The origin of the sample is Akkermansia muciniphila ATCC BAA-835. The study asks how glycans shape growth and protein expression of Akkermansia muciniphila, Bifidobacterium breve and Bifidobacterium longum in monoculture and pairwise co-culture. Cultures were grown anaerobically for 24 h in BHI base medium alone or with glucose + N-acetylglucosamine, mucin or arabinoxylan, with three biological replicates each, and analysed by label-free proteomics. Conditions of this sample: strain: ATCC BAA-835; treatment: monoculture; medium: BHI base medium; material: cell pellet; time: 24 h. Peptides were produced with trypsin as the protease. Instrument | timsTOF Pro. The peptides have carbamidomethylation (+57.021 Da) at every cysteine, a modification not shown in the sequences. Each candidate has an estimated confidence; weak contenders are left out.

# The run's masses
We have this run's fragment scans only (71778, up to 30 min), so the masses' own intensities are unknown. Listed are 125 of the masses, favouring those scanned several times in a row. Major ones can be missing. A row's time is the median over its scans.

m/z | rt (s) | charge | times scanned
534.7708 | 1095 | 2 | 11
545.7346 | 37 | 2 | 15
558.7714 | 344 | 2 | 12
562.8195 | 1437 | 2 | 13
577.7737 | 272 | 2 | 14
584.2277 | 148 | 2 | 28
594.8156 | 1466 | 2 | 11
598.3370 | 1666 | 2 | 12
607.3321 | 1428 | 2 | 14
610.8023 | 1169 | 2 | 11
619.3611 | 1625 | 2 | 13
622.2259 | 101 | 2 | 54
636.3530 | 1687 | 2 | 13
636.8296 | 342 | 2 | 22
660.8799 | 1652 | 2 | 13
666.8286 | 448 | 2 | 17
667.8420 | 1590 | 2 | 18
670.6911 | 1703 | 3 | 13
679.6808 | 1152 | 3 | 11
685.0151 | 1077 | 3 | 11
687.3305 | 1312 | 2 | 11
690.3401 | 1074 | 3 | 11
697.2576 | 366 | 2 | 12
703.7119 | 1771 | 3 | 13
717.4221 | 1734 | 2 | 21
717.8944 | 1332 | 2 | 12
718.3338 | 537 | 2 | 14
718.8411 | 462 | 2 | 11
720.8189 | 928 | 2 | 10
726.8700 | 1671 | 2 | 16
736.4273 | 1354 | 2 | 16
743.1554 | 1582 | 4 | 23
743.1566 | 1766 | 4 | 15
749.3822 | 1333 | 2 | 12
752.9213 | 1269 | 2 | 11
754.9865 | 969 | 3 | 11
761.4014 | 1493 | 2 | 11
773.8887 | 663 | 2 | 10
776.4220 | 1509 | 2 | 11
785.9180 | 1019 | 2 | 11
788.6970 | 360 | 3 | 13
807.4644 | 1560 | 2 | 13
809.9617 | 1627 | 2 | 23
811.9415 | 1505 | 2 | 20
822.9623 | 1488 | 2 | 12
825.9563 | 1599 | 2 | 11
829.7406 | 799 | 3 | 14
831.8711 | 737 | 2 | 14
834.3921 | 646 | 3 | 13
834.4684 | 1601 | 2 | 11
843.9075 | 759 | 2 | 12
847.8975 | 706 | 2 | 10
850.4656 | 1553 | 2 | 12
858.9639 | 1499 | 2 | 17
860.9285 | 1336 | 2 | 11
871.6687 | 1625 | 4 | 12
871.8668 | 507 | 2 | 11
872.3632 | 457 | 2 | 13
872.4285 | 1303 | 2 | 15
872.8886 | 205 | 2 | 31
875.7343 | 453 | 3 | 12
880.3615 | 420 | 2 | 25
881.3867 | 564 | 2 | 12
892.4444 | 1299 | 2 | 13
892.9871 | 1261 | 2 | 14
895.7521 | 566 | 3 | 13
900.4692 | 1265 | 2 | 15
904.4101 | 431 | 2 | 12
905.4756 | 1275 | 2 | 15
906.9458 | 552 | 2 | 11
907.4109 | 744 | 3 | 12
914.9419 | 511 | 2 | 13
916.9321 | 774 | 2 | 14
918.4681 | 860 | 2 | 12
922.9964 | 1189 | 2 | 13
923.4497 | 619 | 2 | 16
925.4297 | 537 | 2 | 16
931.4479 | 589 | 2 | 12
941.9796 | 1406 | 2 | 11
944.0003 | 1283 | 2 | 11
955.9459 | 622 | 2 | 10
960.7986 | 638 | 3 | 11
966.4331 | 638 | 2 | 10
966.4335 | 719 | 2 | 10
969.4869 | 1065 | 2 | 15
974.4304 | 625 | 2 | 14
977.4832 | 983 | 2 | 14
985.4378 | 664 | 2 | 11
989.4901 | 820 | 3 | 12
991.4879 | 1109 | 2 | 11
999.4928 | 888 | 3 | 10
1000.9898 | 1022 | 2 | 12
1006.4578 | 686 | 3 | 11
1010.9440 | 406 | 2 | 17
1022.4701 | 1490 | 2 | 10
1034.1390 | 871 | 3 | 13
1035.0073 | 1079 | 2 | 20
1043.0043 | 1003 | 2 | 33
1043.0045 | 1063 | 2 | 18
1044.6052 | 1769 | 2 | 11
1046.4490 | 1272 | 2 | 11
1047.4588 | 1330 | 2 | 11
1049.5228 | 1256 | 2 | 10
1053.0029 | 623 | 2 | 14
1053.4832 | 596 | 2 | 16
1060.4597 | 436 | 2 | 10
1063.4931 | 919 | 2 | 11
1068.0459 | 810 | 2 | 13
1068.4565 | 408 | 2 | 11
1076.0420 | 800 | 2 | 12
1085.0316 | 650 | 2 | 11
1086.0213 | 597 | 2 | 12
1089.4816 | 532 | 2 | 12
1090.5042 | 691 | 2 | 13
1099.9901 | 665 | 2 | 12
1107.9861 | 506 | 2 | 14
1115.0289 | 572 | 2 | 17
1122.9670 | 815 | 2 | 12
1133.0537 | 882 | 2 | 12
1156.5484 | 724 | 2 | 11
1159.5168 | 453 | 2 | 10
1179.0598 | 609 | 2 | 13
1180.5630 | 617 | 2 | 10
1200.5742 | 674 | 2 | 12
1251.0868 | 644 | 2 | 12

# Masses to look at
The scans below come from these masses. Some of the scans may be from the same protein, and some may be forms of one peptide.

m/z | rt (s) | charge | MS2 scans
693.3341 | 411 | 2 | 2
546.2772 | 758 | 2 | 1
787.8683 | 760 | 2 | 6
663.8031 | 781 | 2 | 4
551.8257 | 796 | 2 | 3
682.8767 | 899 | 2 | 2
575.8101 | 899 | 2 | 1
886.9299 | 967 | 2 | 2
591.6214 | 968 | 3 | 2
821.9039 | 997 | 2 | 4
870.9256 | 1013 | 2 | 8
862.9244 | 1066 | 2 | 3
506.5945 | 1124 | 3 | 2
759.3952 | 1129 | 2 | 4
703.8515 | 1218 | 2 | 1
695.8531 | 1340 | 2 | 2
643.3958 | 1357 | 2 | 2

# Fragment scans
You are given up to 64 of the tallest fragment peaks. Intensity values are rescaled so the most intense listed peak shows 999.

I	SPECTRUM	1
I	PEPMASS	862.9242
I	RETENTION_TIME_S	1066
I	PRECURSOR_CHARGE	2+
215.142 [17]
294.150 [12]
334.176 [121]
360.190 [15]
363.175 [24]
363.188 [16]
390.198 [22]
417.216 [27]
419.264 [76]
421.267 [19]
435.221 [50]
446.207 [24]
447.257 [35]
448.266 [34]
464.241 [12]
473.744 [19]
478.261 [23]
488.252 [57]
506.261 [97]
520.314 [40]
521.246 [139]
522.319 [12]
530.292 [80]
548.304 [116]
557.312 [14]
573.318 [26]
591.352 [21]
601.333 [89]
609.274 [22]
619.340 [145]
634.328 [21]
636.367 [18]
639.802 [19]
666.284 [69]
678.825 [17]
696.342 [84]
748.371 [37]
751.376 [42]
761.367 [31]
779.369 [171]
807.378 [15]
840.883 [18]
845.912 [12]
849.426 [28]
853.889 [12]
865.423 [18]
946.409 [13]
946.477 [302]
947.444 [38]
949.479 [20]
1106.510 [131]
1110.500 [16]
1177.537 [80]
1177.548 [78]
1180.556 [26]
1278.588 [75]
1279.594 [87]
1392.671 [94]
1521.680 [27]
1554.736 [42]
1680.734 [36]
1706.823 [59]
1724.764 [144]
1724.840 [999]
Best hit: LGYITACPTNLGTGMR
Assignment confidence: 0.60
Runners-up: LGYLTACPTNLGTGMR (prob. 0.35)
Leucine and isoleucine cannot be told apart here.
Protein: ATP:guanido phosphotransferase (Amuc_0058, B2ULB5)
Annotation for the leading candidate: 334.176 = b3 | 363.175 = y3 | 419.264 = a4 | 435.221 = internal GYIT | 446.207 = internal ITAC | 447.257 = b4 | 473.744 = y9++ | 520.314 = a5 | 521.246 = y5 | 530.292 = b5-H2O | 548.304 = b5 | 591.352 = a6 | 601.333 = b6-H2O | 619.340 = b6 | 634.328 = y6 | 639.802 = y12++ | 696.342 = y13++ | 748.371 = y7 | 751.376 = a7 | 761.367 = b7-H2O | 779.369 = b7 | 849.426 = y8 | 946.477 = y9 | 1106.510 = y10 | 1177.548 = y11 | 1278.588 = y12 | 1279.594 = y12 isotope | 1554.736 = y14 | 1724.840 = precursor

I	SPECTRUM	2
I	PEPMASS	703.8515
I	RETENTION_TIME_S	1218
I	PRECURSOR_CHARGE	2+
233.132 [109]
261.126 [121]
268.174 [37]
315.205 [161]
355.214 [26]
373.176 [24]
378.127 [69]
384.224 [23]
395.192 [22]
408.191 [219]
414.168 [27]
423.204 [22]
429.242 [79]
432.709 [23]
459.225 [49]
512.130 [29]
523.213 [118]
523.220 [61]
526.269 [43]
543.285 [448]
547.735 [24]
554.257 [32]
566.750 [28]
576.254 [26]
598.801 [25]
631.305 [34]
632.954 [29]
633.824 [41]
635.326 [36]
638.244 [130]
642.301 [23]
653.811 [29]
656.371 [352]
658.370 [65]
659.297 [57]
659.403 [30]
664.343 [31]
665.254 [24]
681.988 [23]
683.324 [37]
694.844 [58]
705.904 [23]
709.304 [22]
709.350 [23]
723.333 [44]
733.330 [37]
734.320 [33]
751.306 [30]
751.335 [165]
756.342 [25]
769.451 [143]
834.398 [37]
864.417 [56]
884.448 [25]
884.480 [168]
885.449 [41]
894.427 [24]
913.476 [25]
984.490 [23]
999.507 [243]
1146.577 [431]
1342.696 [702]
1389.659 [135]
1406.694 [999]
Best hit: M[Oxidation]LFDDLLNNPAK
Assignment confidence: 0.99
Protein: ATP:guanido phosphotransferase (Amuc_0058, B2ULB5)
Annotation: 233.132 = a2 | 261.126 = b2 | 315.205 = y3 | 378.127 = internal FDD | 408.191 = b3 | 429.242 = y4 | 459.225 = b4-CH4SO | 523.220 = b4 | 526.269 = y5-NH3 | 543.285 = y5 | 638.244 = b5 | 656.371 = y6 | 694.844 = precursor-H2O++ | 723.333 = a6 | 733.330 = b6-H2O | 751.335 = b6 | 769.451 = y7 | 864.417 = b7 | 884.480 = y8 | 999.507 = y9 | 1146.577 = y10 | 1406.694 = precursor

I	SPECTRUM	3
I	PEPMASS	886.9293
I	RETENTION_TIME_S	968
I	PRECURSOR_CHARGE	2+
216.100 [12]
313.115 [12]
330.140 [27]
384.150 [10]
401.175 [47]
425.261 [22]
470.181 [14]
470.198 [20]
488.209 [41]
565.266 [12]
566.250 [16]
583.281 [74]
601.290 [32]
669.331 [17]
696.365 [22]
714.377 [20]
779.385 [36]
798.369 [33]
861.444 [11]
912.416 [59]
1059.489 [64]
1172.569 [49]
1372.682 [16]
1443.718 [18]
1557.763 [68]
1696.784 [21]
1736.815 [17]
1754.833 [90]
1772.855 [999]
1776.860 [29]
Best hit: SQNASILFNEEDHLR
Assignment confidence: 0.99
Protein: ATP:guanido phosphotransferase (Amuc_0058, B2ULB5)
Annotation: 216.100 = b2 | 313.115 = b3-NH3 | 330.140 = b3 | 384.150 = b4-NH3 | 401.175 = b4 | 425.261 = y3 | 470.198 = b5-H2O | 488.209 = b5 | 583.281 = b6-H2O | 601.290 = b6 | 669.331 = y5 | 696.365 = b7-H2O | 714.377 = b7 | 779.385 = y13++ | 798.369 = y6 | 861.444 = b8 | 912.416 = y7 | 1059.489 = y8 | 1172.569 = y9 | 1372.682 = y11 | 1443.718 = y12 | 1557.763 = y13 | 1772.855 = precursor

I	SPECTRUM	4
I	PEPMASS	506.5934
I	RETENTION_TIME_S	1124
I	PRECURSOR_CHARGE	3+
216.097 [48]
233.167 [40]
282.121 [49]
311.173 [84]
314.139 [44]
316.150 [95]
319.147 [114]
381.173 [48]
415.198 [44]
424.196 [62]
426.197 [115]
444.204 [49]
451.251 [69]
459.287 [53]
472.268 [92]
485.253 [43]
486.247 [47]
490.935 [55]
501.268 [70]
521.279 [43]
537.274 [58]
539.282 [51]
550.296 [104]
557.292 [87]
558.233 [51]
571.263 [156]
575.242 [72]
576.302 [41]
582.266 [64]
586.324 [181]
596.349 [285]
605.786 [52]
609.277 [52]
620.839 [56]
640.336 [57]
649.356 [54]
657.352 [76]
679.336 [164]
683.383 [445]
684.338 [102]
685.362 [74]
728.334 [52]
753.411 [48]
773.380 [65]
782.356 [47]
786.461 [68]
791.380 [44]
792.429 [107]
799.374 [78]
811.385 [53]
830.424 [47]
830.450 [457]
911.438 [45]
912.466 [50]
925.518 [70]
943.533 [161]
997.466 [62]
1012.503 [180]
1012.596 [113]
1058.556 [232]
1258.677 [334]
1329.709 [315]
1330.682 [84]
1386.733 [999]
Best hit: MGASLDIFSHQALK
Assignment confidence: 0.90
Protein: ATP:guanido phosphotransferase (Amuc_0058, B2ULB5)
Annotation: 216.097 = internal GAS | 316.150 = internal SLD | 459.287 = y4 | 472.268 = y8++ | 575.242 = b6 | 586.324 = y10++ | 596.349 = y5 | 620.839 = y11-H2O++ | 683.383 = y6 | 685.362 = y13-NH3++ | 830.450 = y7 | 925.518 = y8-H2O | 943.533 = y8 | 1058.556 = y9 | 1258.677 = y11 | 1329.709 = y12 | 1386.733 = y13

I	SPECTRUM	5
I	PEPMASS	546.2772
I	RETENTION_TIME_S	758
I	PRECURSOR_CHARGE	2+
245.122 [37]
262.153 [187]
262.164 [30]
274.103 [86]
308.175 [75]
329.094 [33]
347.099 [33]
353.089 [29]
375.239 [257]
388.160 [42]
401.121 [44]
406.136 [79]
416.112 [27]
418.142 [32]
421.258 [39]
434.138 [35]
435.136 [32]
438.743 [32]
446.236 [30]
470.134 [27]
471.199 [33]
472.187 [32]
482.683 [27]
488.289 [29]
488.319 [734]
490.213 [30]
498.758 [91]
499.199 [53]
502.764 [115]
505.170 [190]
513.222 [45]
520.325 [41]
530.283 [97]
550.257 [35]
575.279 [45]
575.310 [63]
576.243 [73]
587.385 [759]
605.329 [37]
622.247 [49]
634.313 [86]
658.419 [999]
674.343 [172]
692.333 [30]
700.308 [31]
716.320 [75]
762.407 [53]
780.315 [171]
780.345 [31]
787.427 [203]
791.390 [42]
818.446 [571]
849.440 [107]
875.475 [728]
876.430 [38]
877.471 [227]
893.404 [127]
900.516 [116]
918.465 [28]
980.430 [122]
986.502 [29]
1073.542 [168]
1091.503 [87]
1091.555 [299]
Best hit: SEGCAVLISR
Assignment confidence: 0.99
Protein: ATP:guanido phosphotransferase (Amuc_0058, B2ULB5)
Annotation: 245.122 = y2-NH3 | 262.153 = y2 | 274.103 = b3 | 375.239 = y3 | 406.136 = a4 | 418.142 = internal EGCA | 434.138 = b4 | 488.319 = y4 | 502.764 = y9++ | 505.170 = b5 | 587.385 = y5 | 658.419 = y6 | 818.446 = y7 | 875.475 = y8 | 986.502 = y9-H2O | 1091.555 = precursor

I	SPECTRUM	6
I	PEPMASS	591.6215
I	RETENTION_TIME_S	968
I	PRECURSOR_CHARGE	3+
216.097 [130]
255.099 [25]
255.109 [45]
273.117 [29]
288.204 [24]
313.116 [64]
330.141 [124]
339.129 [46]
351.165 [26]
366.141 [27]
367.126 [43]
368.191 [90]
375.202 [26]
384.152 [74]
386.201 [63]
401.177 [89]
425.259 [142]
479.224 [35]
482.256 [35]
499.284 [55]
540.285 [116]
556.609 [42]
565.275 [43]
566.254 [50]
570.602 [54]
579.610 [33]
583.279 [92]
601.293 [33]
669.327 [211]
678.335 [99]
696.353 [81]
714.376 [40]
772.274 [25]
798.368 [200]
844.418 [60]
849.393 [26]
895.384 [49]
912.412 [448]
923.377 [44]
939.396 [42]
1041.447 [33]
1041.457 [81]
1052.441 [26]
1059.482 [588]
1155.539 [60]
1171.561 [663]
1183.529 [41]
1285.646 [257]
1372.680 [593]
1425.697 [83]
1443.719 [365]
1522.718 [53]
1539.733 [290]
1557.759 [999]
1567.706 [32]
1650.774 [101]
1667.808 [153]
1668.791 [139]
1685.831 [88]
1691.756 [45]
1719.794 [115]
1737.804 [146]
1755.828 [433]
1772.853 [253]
Same neutral mass as scan 3, at another charge and at about the same time. The peaks in common include scan 3's y3, y5, y6, y7, y8, y11, y12 and y13.
Best hit: SQNASILFNEEDHLR
Assignment confidence: 0.99
Protein: ATP:guanido phosphotransferase (Amuc_0058, B2ULB5)
Annotation: 216.097 = b2 | 255.109 = internal NAS-H2O | 273.117 = internal NAS | 288.204 = y2 | 313.116 = b3-NH3 | 330.141 = b3 | 375.202 = internal LFN | 384.152 = b4-NH3 | 386.201 = internal NASI | 401.177 = b4 | 425.259 = y3 | 540.285 = y4 | 583.279 = b6-H2O | 601.293 = b6 | 669.327 = y5 | 678.335 = y11-NH3++ | 714.376 = b7 | 798.368 = y6 | 844.418 = b8-NH3 | 895.384 = y7-NH3 | 912.412 = y7 | 1059.482 = y8 | 1155.539 = y9-NH3 | 1285.646 = y10 | 1372.680 = y11 | 1425.697 = y12-H2O | 1443.719 = y12 | 1539.733 = y13-H2O | 1557.759 = y13 | 1667.808 = y14-H2O | 1668.791 = y14-NH3 | 1685.831 = y14 | 1772.853 = precursor

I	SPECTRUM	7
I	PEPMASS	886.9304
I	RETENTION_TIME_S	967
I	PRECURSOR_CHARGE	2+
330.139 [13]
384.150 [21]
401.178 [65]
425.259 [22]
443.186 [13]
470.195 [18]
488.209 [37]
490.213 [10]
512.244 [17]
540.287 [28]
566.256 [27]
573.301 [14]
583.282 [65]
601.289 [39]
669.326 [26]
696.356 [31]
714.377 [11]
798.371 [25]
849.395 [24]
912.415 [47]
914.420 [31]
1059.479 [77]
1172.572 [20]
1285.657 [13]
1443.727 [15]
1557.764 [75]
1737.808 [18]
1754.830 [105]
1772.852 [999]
Same precursor as scan 3 and at about the same time. Shared peaks include that scan's y3, y5, y6, y7, y8, y9, y12 and y13.
Best hit: SQNASILFNEEDHLR
Assignment confidence: 0.99
Protein: ATP:guanido phosphotransferase (Amuc_0058, B2ULB5)
Annotation: 330.139 = b3 | 384.150 = b4-NH3 | 401.178 = b4 | 425.259 = y3 | 470.195 = b5-H2O | 488.209 = b5 | 540.287 = y4 | 573.301 = a6 | 583.282 = b6-H2O | 601.289 = b6 | 669.326 = y5 | 696.356 = b7-H2O | 714.377 = b7 | 798.371 = y6 | 912.415 = y7 | 1059.479 = y8 | 1172.572 = y9 | 1285.657 = y10 | 1443.727 = y12 | 1557.764 = y13 | 1772.852 = precursor

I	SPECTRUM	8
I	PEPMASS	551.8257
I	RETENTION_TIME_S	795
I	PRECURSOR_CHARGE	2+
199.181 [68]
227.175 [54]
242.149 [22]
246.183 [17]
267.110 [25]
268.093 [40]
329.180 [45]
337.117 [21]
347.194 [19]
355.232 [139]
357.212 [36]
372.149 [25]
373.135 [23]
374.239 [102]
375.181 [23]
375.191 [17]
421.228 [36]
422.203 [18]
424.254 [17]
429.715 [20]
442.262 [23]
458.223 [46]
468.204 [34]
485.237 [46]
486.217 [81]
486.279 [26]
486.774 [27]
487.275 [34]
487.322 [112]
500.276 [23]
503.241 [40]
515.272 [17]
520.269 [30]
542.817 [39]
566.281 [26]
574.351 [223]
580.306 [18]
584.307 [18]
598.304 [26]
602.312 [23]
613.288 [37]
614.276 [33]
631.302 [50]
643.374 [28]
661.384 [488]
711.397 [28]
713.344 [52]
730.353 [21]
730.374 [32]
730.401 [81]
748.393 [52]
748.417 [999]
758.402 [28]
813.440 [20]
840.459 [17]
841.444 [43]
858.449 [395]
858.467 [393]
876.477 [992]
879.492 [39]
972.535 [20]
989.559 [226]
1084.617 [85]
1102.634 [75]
Best hit: LLQSSSLQVK
Assignment confidence: 0.99
Protein: ATP:guanido phosphotransferase (Amuc_0058, B2ULB5)
Annotation: 199.181 = a2 | 227.175 = b2 | 242.149 = internal LQ | 246.183 = y2 | 329.180 = internal LQS | 355.232 = b3 | 357.212 = y3-NH3 | 374.239 = y3 | 424.254 = b4-H2O | 442.262 = b4 | 486.279 = y9-H2O++ | 486.774 = y9-NH3++ | 487.322 = y4 | 542.817 = precursor-H2O++ | 574.351 = y5 | 643.374 = y6-H2O | 661.384 = y6 | 711.397 = b7-H2O | 730.401 = y7-H2O | 748.417 = y7 | 858.467 = y8-H2O | 876.477 = y8 | 972.535 = y9-NH3 | 989.559 = y9

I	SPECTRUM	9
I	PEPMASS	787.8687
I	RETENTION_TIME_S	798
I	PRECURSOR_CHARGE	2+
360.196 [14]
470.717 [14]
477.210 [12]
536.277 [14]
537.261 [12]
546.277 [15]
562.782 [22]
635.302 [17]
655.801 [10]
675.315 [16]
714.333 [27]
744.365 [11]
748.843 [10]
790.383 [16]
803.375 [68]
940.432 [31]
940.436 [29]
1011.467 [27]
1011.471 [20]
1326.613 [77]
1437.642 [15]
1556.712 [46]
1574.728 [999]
Best hit: FTSDLAHQEWNAR
Assignment confidence: 0.99
Protein: ATP:guanido phosphotransferase (Amuc_0058, B2ULB5)
Annotation: 360.196 = y3 | 470.717 = y7++ | 546.277 = y4 | 562.782 = y9++ | 635.302 = b6 | 675.315 = y5 | 714.333 = y12++ | 803.375 = y6 | 940.436 = y7 | 1011.471 = y8 | 1326.613 = y11 | 1574.728 = precursor

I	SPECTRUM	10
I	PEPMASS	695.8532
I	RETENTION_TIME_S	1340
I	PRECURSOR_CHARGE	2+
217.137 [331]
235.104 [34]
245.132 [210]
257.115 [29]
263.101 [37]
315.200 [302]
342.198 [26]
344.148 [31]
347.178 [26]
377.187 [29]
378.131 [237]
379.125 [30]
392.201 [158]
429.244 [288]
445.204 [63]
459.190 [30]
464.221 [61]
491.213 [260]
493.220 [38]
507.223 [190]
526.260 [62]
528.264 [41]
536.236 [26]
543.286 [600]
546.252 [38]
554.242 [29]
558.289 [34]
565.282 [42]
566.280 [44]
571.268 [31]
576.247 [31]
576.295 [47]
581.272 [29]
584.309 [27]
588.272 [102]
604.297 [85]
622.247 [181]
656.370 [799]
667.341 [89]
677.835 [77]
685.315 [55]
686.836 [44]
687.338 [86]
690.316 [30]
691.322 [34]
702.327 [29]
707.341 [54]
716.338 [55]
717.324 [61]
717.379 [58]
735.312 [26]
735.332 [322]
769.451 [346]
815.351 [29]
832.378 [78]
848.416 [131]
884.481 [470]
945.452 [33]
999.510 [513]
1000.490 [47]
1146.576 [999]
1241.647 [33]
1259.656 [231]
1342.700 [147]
Compared with scan 2, the neutral mass is about 16.00 Da lighter. Recurring here: that scan's y3, y4, y5, y6, y7, y8, y9 and y10. Shifted by that mass: scan 2's b2 to 245.132, b3 to 392.201, b4 to 507.223, b5 to 622.247, b6 to 735.332.
Best hit: MLFDDLLNNPAK
Assignment confidence: 0.99
Protein: ATP:guanido phosphotransferase (Amuc_0058, B2ULB5)
Annotation: 217.137 = a2 | 245.132 = b2 | 263.101 = internal FD | 315.200 = y3 | 342.198 = internal DLL | 392.201 = b3 | 429.244 = y4 | 491.213 = internal LFDD | 507.223 = b4 | 526.260 = y5-NH3 | 543.286 = y5 | 565.282 = y10-NH3++ | 622.247 = b5 | 656.370 = y6 | 687.338 = precursor-NH3++ | 707.341 = a6 | 717.324 = b6-H2O | 735.332 = b6 | 769.451 = y7 | 848.416 = b7 | 884.481 = y8 | 999.510 = y9 | 1146.576 = y10 | 1241.647 = y11-H2O | 1259.656 = y11

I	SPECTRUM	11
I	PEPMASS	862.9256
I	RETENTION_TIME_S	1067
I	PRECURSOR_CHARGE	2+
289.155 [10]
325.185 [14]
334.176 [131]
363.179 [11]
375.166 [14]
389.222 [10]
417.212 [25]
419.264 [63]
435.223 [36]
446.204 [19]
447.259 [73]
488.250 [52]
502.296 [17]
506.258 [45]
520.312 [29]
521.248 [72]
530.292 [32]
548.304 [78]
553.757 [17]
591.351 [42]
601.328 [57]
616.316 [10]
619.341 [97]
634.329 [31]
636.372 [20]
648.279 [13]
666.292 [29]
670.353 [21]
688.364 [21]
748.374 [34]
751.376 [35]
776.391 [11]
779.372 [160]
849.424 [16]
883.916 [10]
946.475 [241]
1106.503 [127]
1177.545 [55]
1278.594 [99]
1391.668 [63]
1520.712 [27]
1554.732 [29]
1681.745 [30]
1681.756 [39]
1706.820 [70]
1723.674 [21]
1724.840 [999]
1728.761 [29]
Best hit: LGYITACPTNLGTGMR
Assignment confidence: 0.60
Runners-up: LGYLTACPTNLGTGMR (prob. 0.35)
Leucine and isoleucine cannot be told apart here.
Protein: ATP:guanido phosphotransferase (Amuc_0058, B2ULB5)
Annotation for the leading candidate: 334.176 = b3 | 363.179 = y3 | 419.264 = a4 | 435.223 = internal GYIT | 446.204 = internal ITAC | 447.259 = b4 | 520.312 = a5 | 521.248 = y5 | 530.292 = b5-H2O | 548.304 = b5 | 553.757 = y10++ | 591.351 = a6 | 601.328 = b6-H2O | 616.316 = y6-H2O | 619.341 = b6 | 634.329 = y6 | 748.374 = y7 | 751.376 = a7 | 779.372 = b7 | 849.424 = y8 | 946.475 = y9 | 1106.503 = y10 | 1177.545 = y11 | 1278.594 = y12 | 1391.668 = y13 | 1554.732 = y14 | 1724.840 = precursor

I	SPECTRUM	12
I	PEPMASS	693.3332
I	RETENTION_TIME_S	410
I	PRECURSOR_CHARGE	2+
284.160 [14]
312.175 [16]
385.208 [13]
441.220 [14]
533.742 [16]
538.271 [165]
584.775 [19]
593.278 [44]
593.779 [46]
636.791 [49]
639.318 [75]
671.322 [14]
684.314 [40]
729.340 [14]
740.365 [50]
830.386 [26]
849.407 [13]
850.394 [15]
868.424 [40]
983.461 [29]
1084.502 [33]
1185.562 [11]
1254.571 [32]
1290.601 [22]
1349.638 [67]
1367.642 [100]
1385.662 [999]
Best hit: LSTTDQTTPEHR
Assignment confidence: 0.99
Protein: ATP:guanido phosphotransferase (Amuc_0058, B2ULB5)
Annotation: 284.160 = b3-H2O | 312.175 = y2 | 385.208 = b4-H2O | 441.220 = y3 | 533.742 = y9-H2O++ | 538.271 = y4 | 593.278 = y10++ | 593.779 = y10++ isotope | 636.791 = y11++ | 639.318 = y5 | 729.340 = b7-H2O | 740.365 = y6 | 830.386 = b8-H2O | 868.424 = y7 | 983.461 = y8 | 1084.502 = y9 | 1185.562 = y10 | 1254.571 = y11-H2O | 1385.662 = precursor

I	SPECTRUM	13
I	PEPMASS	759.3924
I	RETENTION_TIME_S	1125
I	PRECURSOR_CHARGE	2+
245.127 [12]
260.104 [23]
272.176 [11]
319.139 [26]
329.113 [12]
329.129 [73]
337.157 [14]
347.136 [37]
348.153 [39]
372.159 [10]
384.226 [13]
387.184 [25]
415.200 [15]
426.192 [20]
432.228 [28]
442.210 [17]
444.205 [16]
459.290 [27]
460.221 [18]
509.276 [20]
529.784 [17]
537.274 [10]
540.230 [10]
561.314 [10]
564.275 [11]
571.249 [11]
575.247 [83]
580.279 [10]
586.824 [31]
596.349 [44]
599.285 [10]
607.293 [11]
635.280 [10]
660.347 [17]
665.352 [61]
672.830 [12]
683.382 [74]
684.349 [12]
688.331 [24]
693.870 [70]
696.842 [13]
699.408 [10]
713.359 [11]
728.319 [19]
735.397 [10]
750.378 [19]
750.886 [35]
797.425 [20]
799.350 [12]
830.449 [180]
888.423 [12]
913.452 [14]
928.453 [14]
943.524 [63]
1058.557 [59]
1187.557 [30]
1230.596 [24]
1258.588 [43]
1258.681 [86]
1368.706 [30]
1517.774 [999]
Same neutral mass as scan 4, at another charge and at about the same time. Shared peaks include scan 4's b6, y4, y5, y6, y7, y8, y9 and y11.
Best hit: MGASLDIFSHQALK
Assignment confidence: 0.99
Protein: ATP:guanido phosphotransferase (Amuc_0058, B2ULB5)
Annotation: 260.104 = b3 | 319.139 = a4 | 329.129 = b4-H2O | 347.136 = b4 | 387.184 = internal ASLD | 432.228 = a5 | 442.210 = b5-H2O | 459.290 = y4 | 460.221 = b5 | 529.784 = y9++ | 575.247 = b6 | 596.349 = y5 | 665.352 = y12++ | 683.382 = y6 | 688.331 = b7 | 693.870 = y13++ | 750.378 = precursor-H2O++ | 750.886 = precursor-NH3++ | 830.449 = y7 | 943.524 = y8 | 1058.557 = y9 | 1187.557 = b11 | 1230.596 = a12 | 1258.588 = b12 | 1258.681 = y11 | 1368.706 = y13-H2O | 1517.774 = precursor

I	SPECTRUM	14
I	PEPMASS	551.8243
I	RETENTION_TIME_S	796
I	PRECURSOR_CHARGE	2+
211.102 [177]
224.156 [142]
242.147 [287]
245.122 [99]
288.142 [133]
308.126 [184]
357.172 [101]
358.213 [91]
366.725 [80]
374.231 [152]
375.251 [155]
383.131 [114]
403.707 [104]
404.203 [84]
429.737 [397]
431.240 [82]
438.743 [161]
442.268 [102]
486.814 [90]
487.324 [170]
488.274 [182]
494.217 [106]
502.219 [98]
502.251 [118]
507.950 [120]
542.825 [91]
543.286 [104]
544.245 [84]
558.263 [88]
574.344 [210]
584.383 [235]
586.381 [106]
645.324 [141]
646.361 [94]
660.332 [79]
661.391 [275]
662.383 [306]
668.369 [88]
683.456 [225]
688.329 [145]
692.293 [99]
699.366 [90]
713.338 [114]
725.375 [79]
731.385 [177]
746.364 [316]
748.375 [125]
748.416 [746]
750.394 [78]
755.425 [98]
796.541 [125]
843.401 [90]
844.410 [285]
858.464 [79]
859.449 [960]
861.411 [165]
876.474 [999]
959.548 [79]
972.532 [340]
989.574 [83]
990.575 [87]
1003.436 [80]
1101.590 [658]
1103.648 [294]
The same precursor as scan 8 and at about the same time. Shared peaks include that scan's b4, y4, y6, y7, y8 and y9.
Best hit: LLQSSSLQVK
Assignment confidence: 0.99
Protein: ATP:guanido phosphotransferase (Amuc_0058, B2ULB5)
Annotation: 429.737 = y8-H2O++ | 438.743 = y8++ | 442.268 = b4 | 487.324 = y4 | 542.825 = precursor-H2O++ | 661.391 = y6 | 731.385 = y7-NH3 | 748.416 = y7 | 858.464 = y8-H2O | 859.449 = y8-NH3 | 876.474 = y8 | 972.532 = y9-NH3 | 989.574 = y9 | 990.575 = y9 isotope

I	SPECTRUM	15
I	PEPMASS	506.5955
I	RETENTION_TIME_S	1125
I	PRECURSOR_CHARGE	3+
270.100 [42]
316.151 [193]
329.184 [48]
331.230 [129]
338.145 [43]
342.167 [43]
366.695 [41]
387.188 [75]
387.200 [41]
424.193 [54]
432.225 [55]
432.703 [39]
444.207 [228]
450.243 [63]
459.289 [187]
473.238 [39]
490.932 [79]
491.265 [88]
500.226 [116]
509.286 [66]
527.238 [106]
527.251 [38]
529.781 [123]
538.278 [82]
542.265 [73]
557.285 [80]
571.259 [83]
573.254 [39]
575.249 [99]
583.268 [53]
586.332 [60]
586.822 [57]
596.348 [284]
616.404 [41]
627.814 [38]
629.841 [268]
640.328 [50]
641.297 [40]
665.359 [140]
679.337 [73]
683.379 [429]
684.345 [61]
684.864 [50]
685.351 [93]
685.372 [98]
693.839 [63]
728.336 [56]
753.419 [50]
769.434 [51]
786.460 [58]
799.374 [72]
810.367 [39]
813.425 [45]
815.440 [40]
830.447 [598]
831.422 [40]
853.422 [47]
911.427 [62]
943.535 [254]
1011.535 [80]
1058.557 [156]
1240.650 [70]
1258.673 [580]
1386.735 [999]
Same neutral mass as scan 13, in a different charge state and at about the same time. The peaks in common include scan 13's y5, y6, y7, y8, y9, y9++, y11 and y12++.
Best hit: MGASLDIFSHQALK
Assignment confidence: 0.99
Protein: ATP:guanido phosphotransferase (Amuc_0058, B2ULB5)
Annotation: 316.151 = internal SLD | 331.230 = y3 | 387.188 = internal ASLD | 424.193 = internal SHQA | 450.243 = internal HQAL | 459.289 = y4 | 500.226 = internal FSHQ | 529.781 = y9++ | 575.249 = b6 | 596.348 = y5 | 629.841 = y11++ | 665.359 = y12++ | 683.379 = y6 | 684.864 = y13-H2O++ | 685.351 = y13-NH3++ | 813.425 = y7-NH3 | 830.447 = y7 | 943.535 = y8 | 1058.557 = y9 | 1240.650 = y11-H2O | 1258.673 = y11 | 1386.735 = y13

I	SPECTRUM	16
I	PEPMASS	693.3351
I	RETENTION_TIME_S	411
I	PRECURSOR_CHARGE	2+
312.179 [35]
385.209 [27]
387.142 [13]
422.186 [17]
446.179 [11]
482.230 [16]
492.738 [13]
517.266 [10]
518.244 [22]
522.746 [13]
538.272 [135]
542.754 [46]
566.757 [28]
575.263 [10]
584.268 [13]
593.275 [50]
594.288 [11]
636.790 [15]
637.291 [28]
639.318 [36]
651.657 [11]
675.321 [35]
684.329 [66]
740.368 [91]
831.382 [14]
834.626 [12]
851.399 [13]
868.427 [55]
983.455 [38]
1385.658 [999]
Same precursor as scan 12 and at about the same time. Recurring here: scan 12's y2, y4, y5, y6, y7, y8, y10++ and y11++.
Best hit: LSTTDQTTPEHR
Assignment confidence: 0.99
Protein: ATP:guanido phosphotransferase (Amuc_0058, B2ULB5)
Annotation: 312.179 = y2 | 385.209 = b4-H2O | 518.244 = b5 | 538.272 = y4 | 542.754 = y9++ | 584.268 = y10-H2O++ | 593.275 = y10++ | 636.790 = y11++ | 639.318 = y5 | 684.329 = precursor-H2O++ | 740.368 = y6 | 831.382 = b8-NH3 | 851.399 = y7-NH3 | 868.427 = y7 | 983.455 = y8 | 1385.658 = precursor

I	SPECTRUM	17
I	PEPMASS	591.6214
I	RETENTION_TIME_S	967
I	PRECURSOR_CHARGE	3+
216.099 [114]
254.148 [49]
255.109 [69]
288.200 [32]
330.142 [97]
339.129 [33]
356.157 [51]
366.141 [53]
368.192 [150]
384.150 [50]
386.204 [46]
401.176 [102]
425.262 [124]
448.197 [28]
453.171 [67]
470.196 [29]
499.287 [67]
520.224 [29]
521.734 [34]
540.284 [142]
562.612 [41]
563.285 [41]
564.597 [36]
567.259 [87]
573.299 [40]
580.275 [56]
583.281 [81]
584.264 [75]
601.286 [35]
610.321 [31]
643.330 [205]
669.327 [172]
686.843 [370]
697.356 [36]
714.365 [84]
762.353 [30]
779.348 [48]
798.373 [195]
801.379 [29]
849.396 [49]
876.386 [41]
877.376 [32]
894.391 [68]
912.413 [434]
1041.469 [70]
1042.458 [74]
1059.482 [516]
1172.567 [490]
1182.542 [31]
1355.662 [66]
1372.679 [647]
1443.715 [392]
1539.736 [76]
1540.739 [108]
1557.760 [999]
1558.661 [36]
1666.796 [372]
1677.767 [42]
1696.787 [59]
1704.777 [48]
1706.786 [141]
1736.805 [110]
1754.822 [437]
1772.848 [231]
The same precursor as scan 6 and at about the same time. Shared peaks include that scan's y4, y5, y6, y7, y8, y11, y12 and y13.
Best hit: SQNASILFNEEDHLR
Assignment confidence: 0.99
Protein: ATP:guanido phosphotransferase (Amuc_0058, B2ULB5)
Annotation: 216.099 = b2 | 288.200 = y2 | 330.142 = b3 | 384.150 = b4-NH3 | 386.204 = internal NASI | 401.176 = b4 | 425.262 = y3 | 448.197 = y7-NH3++ | 470.196 = b5-H2O | 521.734 = y8-NH3++ | 540.284 = y4 | 562.612 = y14+++ | 573.299 = a6 | 583.281 = b6-H2O | 584.264 = b6-NH3 | 601.286 = b6 | 643.330 = y10++ | 669.327 = y5 | 686.843 = y11++ | 697.356 = b7-NH3 | 714.365 = b7 | 798.373 = y6 | 894.391 = y7-H2O | 912.413 = y7 | 1041.469 = y8-H2O | 1042.458 = y8-NH3 | 1059.482 = y8 | 1172.567 = y9 | 1355.662 = y11-NH3 | 1372.679 = y11 | 1443.715 = y12 | 1539.736 = y13-H2O | 1540.739 = y13-NH3 | 1557.760 = y13 | 1772.848 = precursor

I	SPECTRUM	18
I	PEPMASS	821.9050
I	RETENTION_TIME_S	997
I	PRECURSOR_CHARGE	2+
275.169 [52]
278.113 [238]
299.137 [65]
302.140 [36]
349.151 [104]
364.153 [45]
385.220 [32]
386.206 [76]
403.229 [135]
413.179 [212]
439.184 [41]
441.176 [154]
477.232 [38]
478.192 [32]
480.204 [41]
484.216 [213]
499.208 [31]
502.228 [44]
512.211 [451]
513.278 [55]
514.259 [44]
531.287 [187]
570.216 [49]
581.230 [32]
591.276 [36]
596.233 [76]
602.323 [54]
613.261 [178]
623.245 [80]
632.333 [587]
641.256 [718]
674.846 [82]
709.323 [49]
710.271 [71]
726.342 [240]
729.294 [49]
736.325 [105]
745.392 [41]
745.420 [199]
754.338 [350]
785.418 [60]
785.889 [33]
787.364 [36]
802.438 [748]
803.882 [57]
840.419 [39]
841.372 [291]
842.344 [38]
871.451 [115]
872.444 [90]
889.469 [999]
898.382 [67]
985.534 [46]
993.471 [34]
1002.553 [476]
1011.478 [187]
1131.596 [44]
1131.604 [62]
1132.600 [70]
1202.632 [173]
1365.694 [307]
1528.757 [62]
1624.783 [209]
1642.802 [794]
Best hit: GGYYAELSGLTQQQK
Assignment confidence: 0.99
Protein: ATP:guanido phosphotransferase (Amuc_0058, B2ULB5)
Annotation: 275.169 = y2 | 278.113 = b3 | 385.220 = y3-H2O | 386.206 = y3-NH3 | 403.229 = y3 | 413.179 = a4 | 441.176 = b4 | 477.232 = internal YAEL | 484.216 = a5 | 512.211 = b5 | 513.278 = y4-H2O | 514.259 = y4-NH3 | 531.287 = y4 | 613.261 = a6 | 623.245 = b6-H2O | 632.333 = y5 | 641.256 = b6 | 674.846 = y12-NH3++ | 726.342 = a7 | 736.325 = b7-H2O | 745.420 = y6 | 754.338 = b7 | 785.418 = y7-NH3 | 802.438 = y7 | 841.372 = b8 | 871.451 = y8-H2O | 872.444 = y8-NH3 | 889.469 = y8 | 898.382 = b9 | 985.534 = y9-NH3 | 993.471 = b10-H2O | 1002.553 = y9 | 1011.478 = b10 | 1131.604 = y10 | 1132.600 = y10 isotope | 1202.632 = y11 | 1365.694 = y12 | 1528.757 = y13 | 1642.802 = precursor

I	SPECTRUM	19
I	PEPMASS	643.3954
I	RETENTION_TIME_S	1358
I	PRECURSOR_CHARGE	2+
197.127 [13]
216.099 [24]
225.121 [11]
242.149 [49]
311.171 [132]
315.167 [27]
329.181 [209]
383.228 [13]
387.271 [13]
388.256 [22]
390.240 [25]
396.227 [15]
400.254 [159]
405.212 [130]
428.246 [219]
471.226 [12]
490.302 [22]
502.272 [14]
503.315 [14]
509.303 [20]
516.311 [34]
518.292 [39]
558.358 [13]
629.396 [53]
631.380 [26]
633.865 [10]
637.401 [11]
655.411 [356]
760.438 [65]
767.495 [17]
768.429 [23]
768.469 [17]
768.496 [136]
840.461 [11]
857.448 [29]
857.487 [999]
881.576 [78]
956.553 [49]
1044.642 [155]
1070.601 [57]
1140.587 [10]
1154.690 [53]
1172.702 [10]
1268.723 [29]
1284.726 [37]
Best hit: LQYILPGIQLK
Assignment confidence: 0.99
Protein: ATP:guanido phosphotransferase (Amuc_0058, B2ULB5)
Annotation: 225.121 = b2-NH3 | 242.149 = b2 | 388.256 = y3 | 390.240 = internal YIL | 405.212 = b3 | 490.302 = a4 | 509.303 = internal PGIQL | 518.292 = b4 | 558.358 = y5 | 631.380 = b5 | 655.411 = y6 | 768.429 = b7-NH3 | 768.496 = y7 | 881.576 = y8 | 1044.642 = y9 | 1172.702 = y10
Likely also present: LTNVPMLEVLR (2+, m/z 642.87): 329.181 = b3 | 387.271 = y3 | 428.246 = b4 | 516.311 = y4 | 629.396 = y5 | 760.438 = y6 | 857.487 = y7 | 956.553 = y8 | 1070.601 = y9

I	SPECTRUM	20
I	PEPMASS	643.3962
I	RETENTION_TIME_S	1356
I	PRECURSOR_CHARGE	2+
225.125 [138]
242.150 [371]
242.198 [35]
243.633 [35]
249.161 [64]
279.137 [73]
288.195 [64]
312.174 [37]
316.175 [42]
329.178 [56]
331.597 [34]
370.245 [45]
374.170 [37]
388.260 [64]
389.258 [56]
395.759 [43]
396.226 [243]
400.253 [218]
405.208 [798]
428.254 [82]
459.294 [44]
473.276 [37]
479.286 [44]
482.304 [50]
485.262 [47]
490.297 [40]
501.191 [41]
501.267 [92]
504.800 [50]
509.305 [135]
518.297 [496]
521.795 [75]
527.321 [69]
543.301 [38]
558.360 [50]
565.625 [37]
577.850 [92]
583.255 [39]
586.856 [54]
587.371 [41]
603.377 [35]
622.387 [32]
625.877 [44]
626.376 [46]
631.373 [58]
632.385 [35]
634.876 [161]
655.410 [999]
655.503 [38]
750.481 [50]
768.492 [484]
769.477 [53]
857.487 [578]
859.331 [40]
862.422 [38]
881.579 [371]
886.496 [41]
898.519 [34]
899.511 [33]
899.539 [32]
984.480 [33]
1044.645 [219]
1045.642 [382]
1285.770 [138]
The same precursor as scan 19 and at about the same time. Recurring here: scan 19's b4, b5, y3, y5, y6, y7, y8 and y9.
Best hit: LQYILPGIQLK
Assignment confidence: 0.99
Protein: ATP:guanido phosphotransferase (Amuc_0058, B2ULB5)
Annotation: 225.125 = b2-NH3 | 242.150 = b2 | 370.245 = y3-H2O | 388.260 = y3 | 396.226 = internal PGIQ | 405.208 = b3 | 501.267 = b4-NH3 | 509.305 = internal PGIQL | 518.297 = b4 | 558.360 = y5 | 586.856 = y10++ | 631.373 = b5 | 634.876 = precursor-NH3++ | 655.410 = y6 | 768.492 = y7 | 881.579 = y8 | 1044.645 = y9

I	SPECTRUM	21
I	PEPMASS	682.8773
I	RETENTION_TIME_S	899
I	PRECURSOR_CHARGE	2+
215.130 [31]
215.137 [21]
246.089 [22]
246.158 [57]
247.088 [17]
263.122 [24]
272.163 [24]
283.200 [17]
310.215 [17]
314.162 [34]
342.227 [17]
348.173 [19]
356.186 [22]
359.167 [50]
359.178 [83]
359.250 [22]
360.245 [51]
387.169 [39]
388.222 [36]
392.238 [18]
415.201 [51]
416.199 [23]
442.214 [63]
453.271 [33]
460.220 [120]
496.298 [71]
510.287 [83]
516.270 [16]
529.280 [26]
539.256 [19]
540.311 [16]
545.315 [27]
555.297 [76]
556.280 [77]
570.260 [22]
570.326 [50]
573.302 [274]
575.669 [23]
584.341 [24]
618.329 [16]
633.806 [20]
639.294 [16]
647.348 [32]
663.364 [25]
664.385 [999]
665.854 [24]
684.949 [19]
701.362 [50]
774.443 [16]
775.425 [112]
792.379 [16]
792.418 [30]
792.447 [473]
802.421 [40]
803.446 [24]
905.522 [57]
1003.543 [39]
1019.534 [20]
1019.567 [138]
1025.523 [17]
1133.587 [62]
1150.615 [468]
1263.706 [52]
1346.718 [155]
Best hit: TIMNIQPAHLAR
Assignment confidence: 0.99
Protein: ATP:guanido phosphotransferase (Amuc_0058, B2ULB5)
Annotation: 215.137 = b2 | 246.089 = internal MN | 246.158 = y2 | 388.222 = y7-NH3++ | 442.214 = b4-H2O | 453.271 = y8++ | 460.220 = b4 | 496.298 = y4 | 510.287 = y9++ | 555.297 = b5-H2O | 556.280 = b5-NH3 | 573.302 = b5 | 664.385 = y6 | 701.362 = b6 | 775.425 = y7-NH3 | 792.447 = y7 | 905.522 = y8 | 1019.567 = y9 | 1133.587 = y10-NH3 | 1150.615 = y10 | 1263.706 = y11

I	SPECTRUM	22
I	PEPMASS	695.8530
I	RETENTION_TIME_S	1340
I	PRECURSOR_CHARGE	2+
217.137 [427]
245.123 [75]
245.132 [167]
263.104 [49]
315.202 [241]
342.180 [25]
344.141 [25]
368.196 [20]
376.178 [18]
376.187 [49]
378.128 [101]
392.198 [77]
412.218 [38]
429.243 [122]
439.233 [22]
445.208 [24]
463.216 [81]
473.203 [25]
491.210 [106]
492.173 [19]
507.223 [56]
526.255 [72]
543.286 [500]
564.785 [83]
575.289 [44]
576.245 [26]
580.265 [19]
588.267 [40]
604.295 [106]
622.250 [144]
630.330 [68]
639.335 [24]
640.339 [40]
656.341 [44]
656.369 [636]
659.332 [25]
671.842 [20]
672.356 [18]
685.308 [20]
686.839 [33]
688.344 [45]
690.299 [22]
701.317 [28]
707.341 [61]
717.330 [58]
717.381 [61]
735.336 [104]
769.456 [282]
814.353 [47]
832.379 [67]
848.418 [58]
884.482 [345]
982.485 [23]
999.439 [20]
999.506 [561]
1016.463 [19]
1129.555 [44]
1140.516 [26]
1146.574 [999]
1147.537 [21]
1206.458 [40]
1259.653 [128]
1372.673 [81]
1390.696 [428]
The same precursor as scan 10 and at about the same time. Recurring here: that scan's y4, y5, y6, y7, y8, y9, y10 and y11.
Best hit: MLFDDLLNNPAK
Assignment confidence: 0.99
Protein: ATP:guanido phosphotransferase (Amuc_0058, B2ULB5)
Annotation: 217.137 = a2 | 245.132 = b2 | 263.104 = internal FD | 315.202 = y3 | 344.141 = internal DDL | 376.187 = internal LFD | 378.128 = internal FDD | 392.198 = b3 | 412.218 = y4-NH3 | 429.243 = y4 | 491.210 = internal LFDD | 507.223 = b4 | 526.255 = y5-NH3 | 543.286 = y5 | 564.785 = y10-H2O++ | 622.250 = b5 | 630.330 = y11++ | 656.369 = y6 | 707.341 = a6 | 717.330 = b6-H2O | 735.336 = b6 | 769.456 = y7 | 848.418 = b7 | 884.482 = y8 | 982.485 = y9-NH3 | 999.506 = y9 | 1129.555 = y10-NH3 | 1146.574 = y10 | 1259.653 = y11 | 1390.696 = precursor

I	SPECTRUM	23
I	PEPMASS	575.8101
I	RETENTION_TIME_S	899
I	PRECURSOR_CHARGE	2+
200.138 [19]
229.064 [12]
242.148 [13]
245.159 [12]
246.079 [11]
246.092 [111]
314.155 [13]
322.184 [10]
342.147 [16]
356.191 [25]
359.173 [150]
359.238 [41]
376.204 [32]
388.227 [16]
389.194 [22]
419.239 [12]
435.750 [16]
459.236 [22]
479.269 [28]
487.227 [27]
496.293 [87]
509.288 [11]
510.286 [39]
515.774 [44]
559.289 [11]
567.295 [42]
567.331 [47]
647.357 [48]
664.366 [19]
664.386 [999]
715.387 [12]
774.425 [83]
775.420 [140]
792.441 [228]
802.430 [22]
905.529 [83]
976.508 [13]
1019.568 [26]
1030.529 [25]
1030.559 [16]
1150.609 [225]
Relative to scan 21, this peptide measures about 214.13 Da lighter. Shared peaks include that scan's y4, y6, y7, y8, y9 and y9++. Moved by the same mass: that scan's b4 to 246.092 (b2 here), b5 to 359.173 (b3 here), b6 to 487.227 (b4 here).
Best hit: MNIQPAHLAR
Assignment confidence: 0.99
Protein: ATP:guanido phosphotransferase (Amuc_0058, B2ULB5)
Annotation: 229.064 = b2-NH3 | 242.148 = internal IQ | 246.092 = b2 | 322.184 = internal AHL | 342.147 = b3-NH3 | 356.191 = internal NIQ | 359.173 = b3 | 359.238 = y3 | 419.239 = internal PAHL | 459.236 = a4 | 479.269 = y4-NH3 | 487.227 = b4 | 496.293 = y4 | 510.286 = y9++ | 567.295 = precursor-NH3++ | 567.331 = y5 | 647.357 = y6-NH3 | 664.386 = y6 | 775.420 = y7-NH3 | 792.441 = y7 | 905.529 = y8 | 976.508 = b9 | 1019.568 = y9 | 1150.609 = precursor

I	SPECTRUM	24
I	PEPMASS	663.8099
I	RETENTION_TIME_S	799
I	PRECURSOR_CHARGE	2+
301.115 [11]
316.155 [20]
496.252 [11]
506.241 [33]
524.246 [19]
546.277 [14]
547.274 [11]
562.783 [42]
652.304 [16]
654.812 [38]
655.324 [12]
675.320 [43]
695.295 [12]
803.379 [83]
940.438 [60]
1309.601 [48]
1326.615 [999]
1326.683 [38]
Compared with scan 9, the neutral mass is about 248.12 Da lighter. The peaks in common include scan 9's y4, y5, y6, y7 and y9++.
Best hit: SDLAHQEWNAR
Assignment confidence: 0.99
Protein: ATP:guanido phosphotransferase (Amuc_0058, B2ULB5)
Annotation: 496.252 = a5 | 506.241 = y8++ | 524.246 = b5 | 546.277 = y4 | 562.783 = y9++ | 652.304 = b6 | 654.812 = precursor-H2O++ | 675.320 = y5 | 803.379 = y6 | 940.438 = y7 | 1326.615 = precursor

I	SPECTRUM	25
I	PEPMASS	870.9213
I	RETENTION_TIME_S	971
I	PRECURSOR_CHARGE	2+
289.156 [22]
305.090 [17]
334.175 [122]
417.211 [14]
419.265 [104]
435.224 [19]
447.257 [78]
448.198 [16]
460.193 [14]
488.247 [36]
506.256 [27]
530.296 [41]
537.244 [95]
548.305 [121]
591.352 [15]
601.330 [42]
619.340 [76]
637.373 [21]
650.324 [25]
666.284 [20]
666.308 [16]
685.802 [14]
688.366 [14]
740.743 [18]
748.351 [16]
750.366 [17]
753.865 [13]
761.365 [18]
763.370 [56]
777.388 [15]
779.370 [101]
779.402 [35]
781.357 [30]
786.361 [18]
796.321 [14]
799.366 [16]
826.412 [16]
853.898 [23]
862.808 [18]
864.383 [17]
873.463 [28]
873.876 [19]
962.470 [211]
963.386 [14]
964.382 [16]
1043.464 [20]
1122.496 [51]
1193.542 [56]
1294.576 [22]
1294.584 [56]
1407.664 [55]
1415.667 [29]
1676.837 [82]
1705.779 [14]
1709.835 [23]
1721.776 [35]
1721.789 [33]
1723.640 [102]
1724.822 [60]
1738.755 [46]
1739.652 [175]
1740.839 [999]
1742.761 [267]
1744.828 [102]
Best hit: LGYITACPTNLGTGM[Oxidation]R
Assignment confidence: 0.55
Runners-up: LGYLTACPTNLGTGM[Oxidation]R (prob. 0.30)
Leucine and isoleucine cannot be told apart here.
Protein: ATP:guanido phosphotransferase (Amuc_0058, B2ULB5)
Annotation for the leading candidate: 334.175 = b3 | 419.265 = a4 | 435.224 = internal GYIT | 447.257 = b4 | 530.296 = b5-H2O | 537.244 = y5 | 548.305 = b5 | 601.330 = b6-H2O | 619.340 = b6 | 650.324 = y6 | 761.365 = b7-H2O | 779.370 = b7 | 962.470 = y9 | 1122.496 = y10 | 1193.542 = y11 | 1294.584 = y12 | 1407.664 = y13 | 1740.839 = precursor

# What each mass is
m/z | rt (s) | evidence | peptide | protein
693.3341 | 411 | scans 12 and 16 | LSTTDQTTPEHR | ATP:guanido phosphotransferase (B2ULB5)
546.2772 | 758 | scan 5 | SEGCAVLISR | ATP:guanido phosphotransferase (B2ULB5)
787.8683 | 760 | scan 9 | FTSDLAHQEWNAR | ATP:guanido phosphotransferase (B2ULB5)
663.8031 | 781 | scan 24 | SDLAHQEWNAR | ATP:guanido phosphotransferase (B2ULB5)
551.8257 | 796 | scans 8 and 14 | LLQSSSLQVK | ATP:guanido phosphotransferase (B2ULB5)
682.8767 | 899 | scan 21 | TIMNIQPAHLAR | ATP:guanido phosphotransferase (B2ULB5)
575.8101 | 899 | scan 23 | MNIQPAHLAR | ATP:guanido phosphotransferase (B2ULB5)
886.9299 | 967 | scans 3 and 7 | SQNASILFNEEDHLR | ATP:guanido phosphotransferase (B2ULB5)
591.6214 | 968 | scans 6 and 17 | SQNASILFNEEDHLR | ATP:guanido phosphotransferase (B2ULB5)
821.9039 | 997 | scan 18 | GGYYAELSGLTQQQK | ATP:guanido phosphotransferase (B2ULB5)
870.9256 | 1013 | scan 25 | LGYITACPTNLGTGM[Oxidation]R (I or L uncertain) | ATP:guanido phosphotransferase (B2ULB5)
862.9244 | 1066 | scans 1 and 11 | LGYITACPTNLGTGMR (I or L uncertain) | ATP:guanido phosphotransferase (B2ULB5)
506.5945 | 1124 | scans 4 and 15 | MGASLDIFSHQALK | ATP:guanido phosphotransferase (B2ULB5)
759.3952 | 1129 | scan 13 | MGASLDIFSHQALK | ATP:guanido phosphotransferase (B2ULB5)
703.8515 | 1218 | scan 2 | M[Oxidation]LFDDLLNNPAK | ATP:guanido phosphotransferase (B2ULB5)
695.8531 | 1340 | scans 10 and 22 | MLFDDLLNNPAK | ATP:guanido phosphotransferase (B2ULB5)
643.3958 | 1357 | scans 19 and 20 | LQYILPGIQLK | ATP:guanido phosphotransferase (B2ULB5)

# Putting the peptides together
- Scans 1, 2, 3, 4, 5, 6, 7, 8, 9, 10, 11, 12, 13, 14, 15, 16, 17, 18, 19, 20, 21, 22, 23, 24 and 25: 13 peptides of ATP:guanido phosphotransferase (Amuc_0058, B2ULB5). These scans cover residues 1-12, 68-82, 99-134, 159-174, 241-253, 256-265, 295-308 and 313-336 of its 351 residues.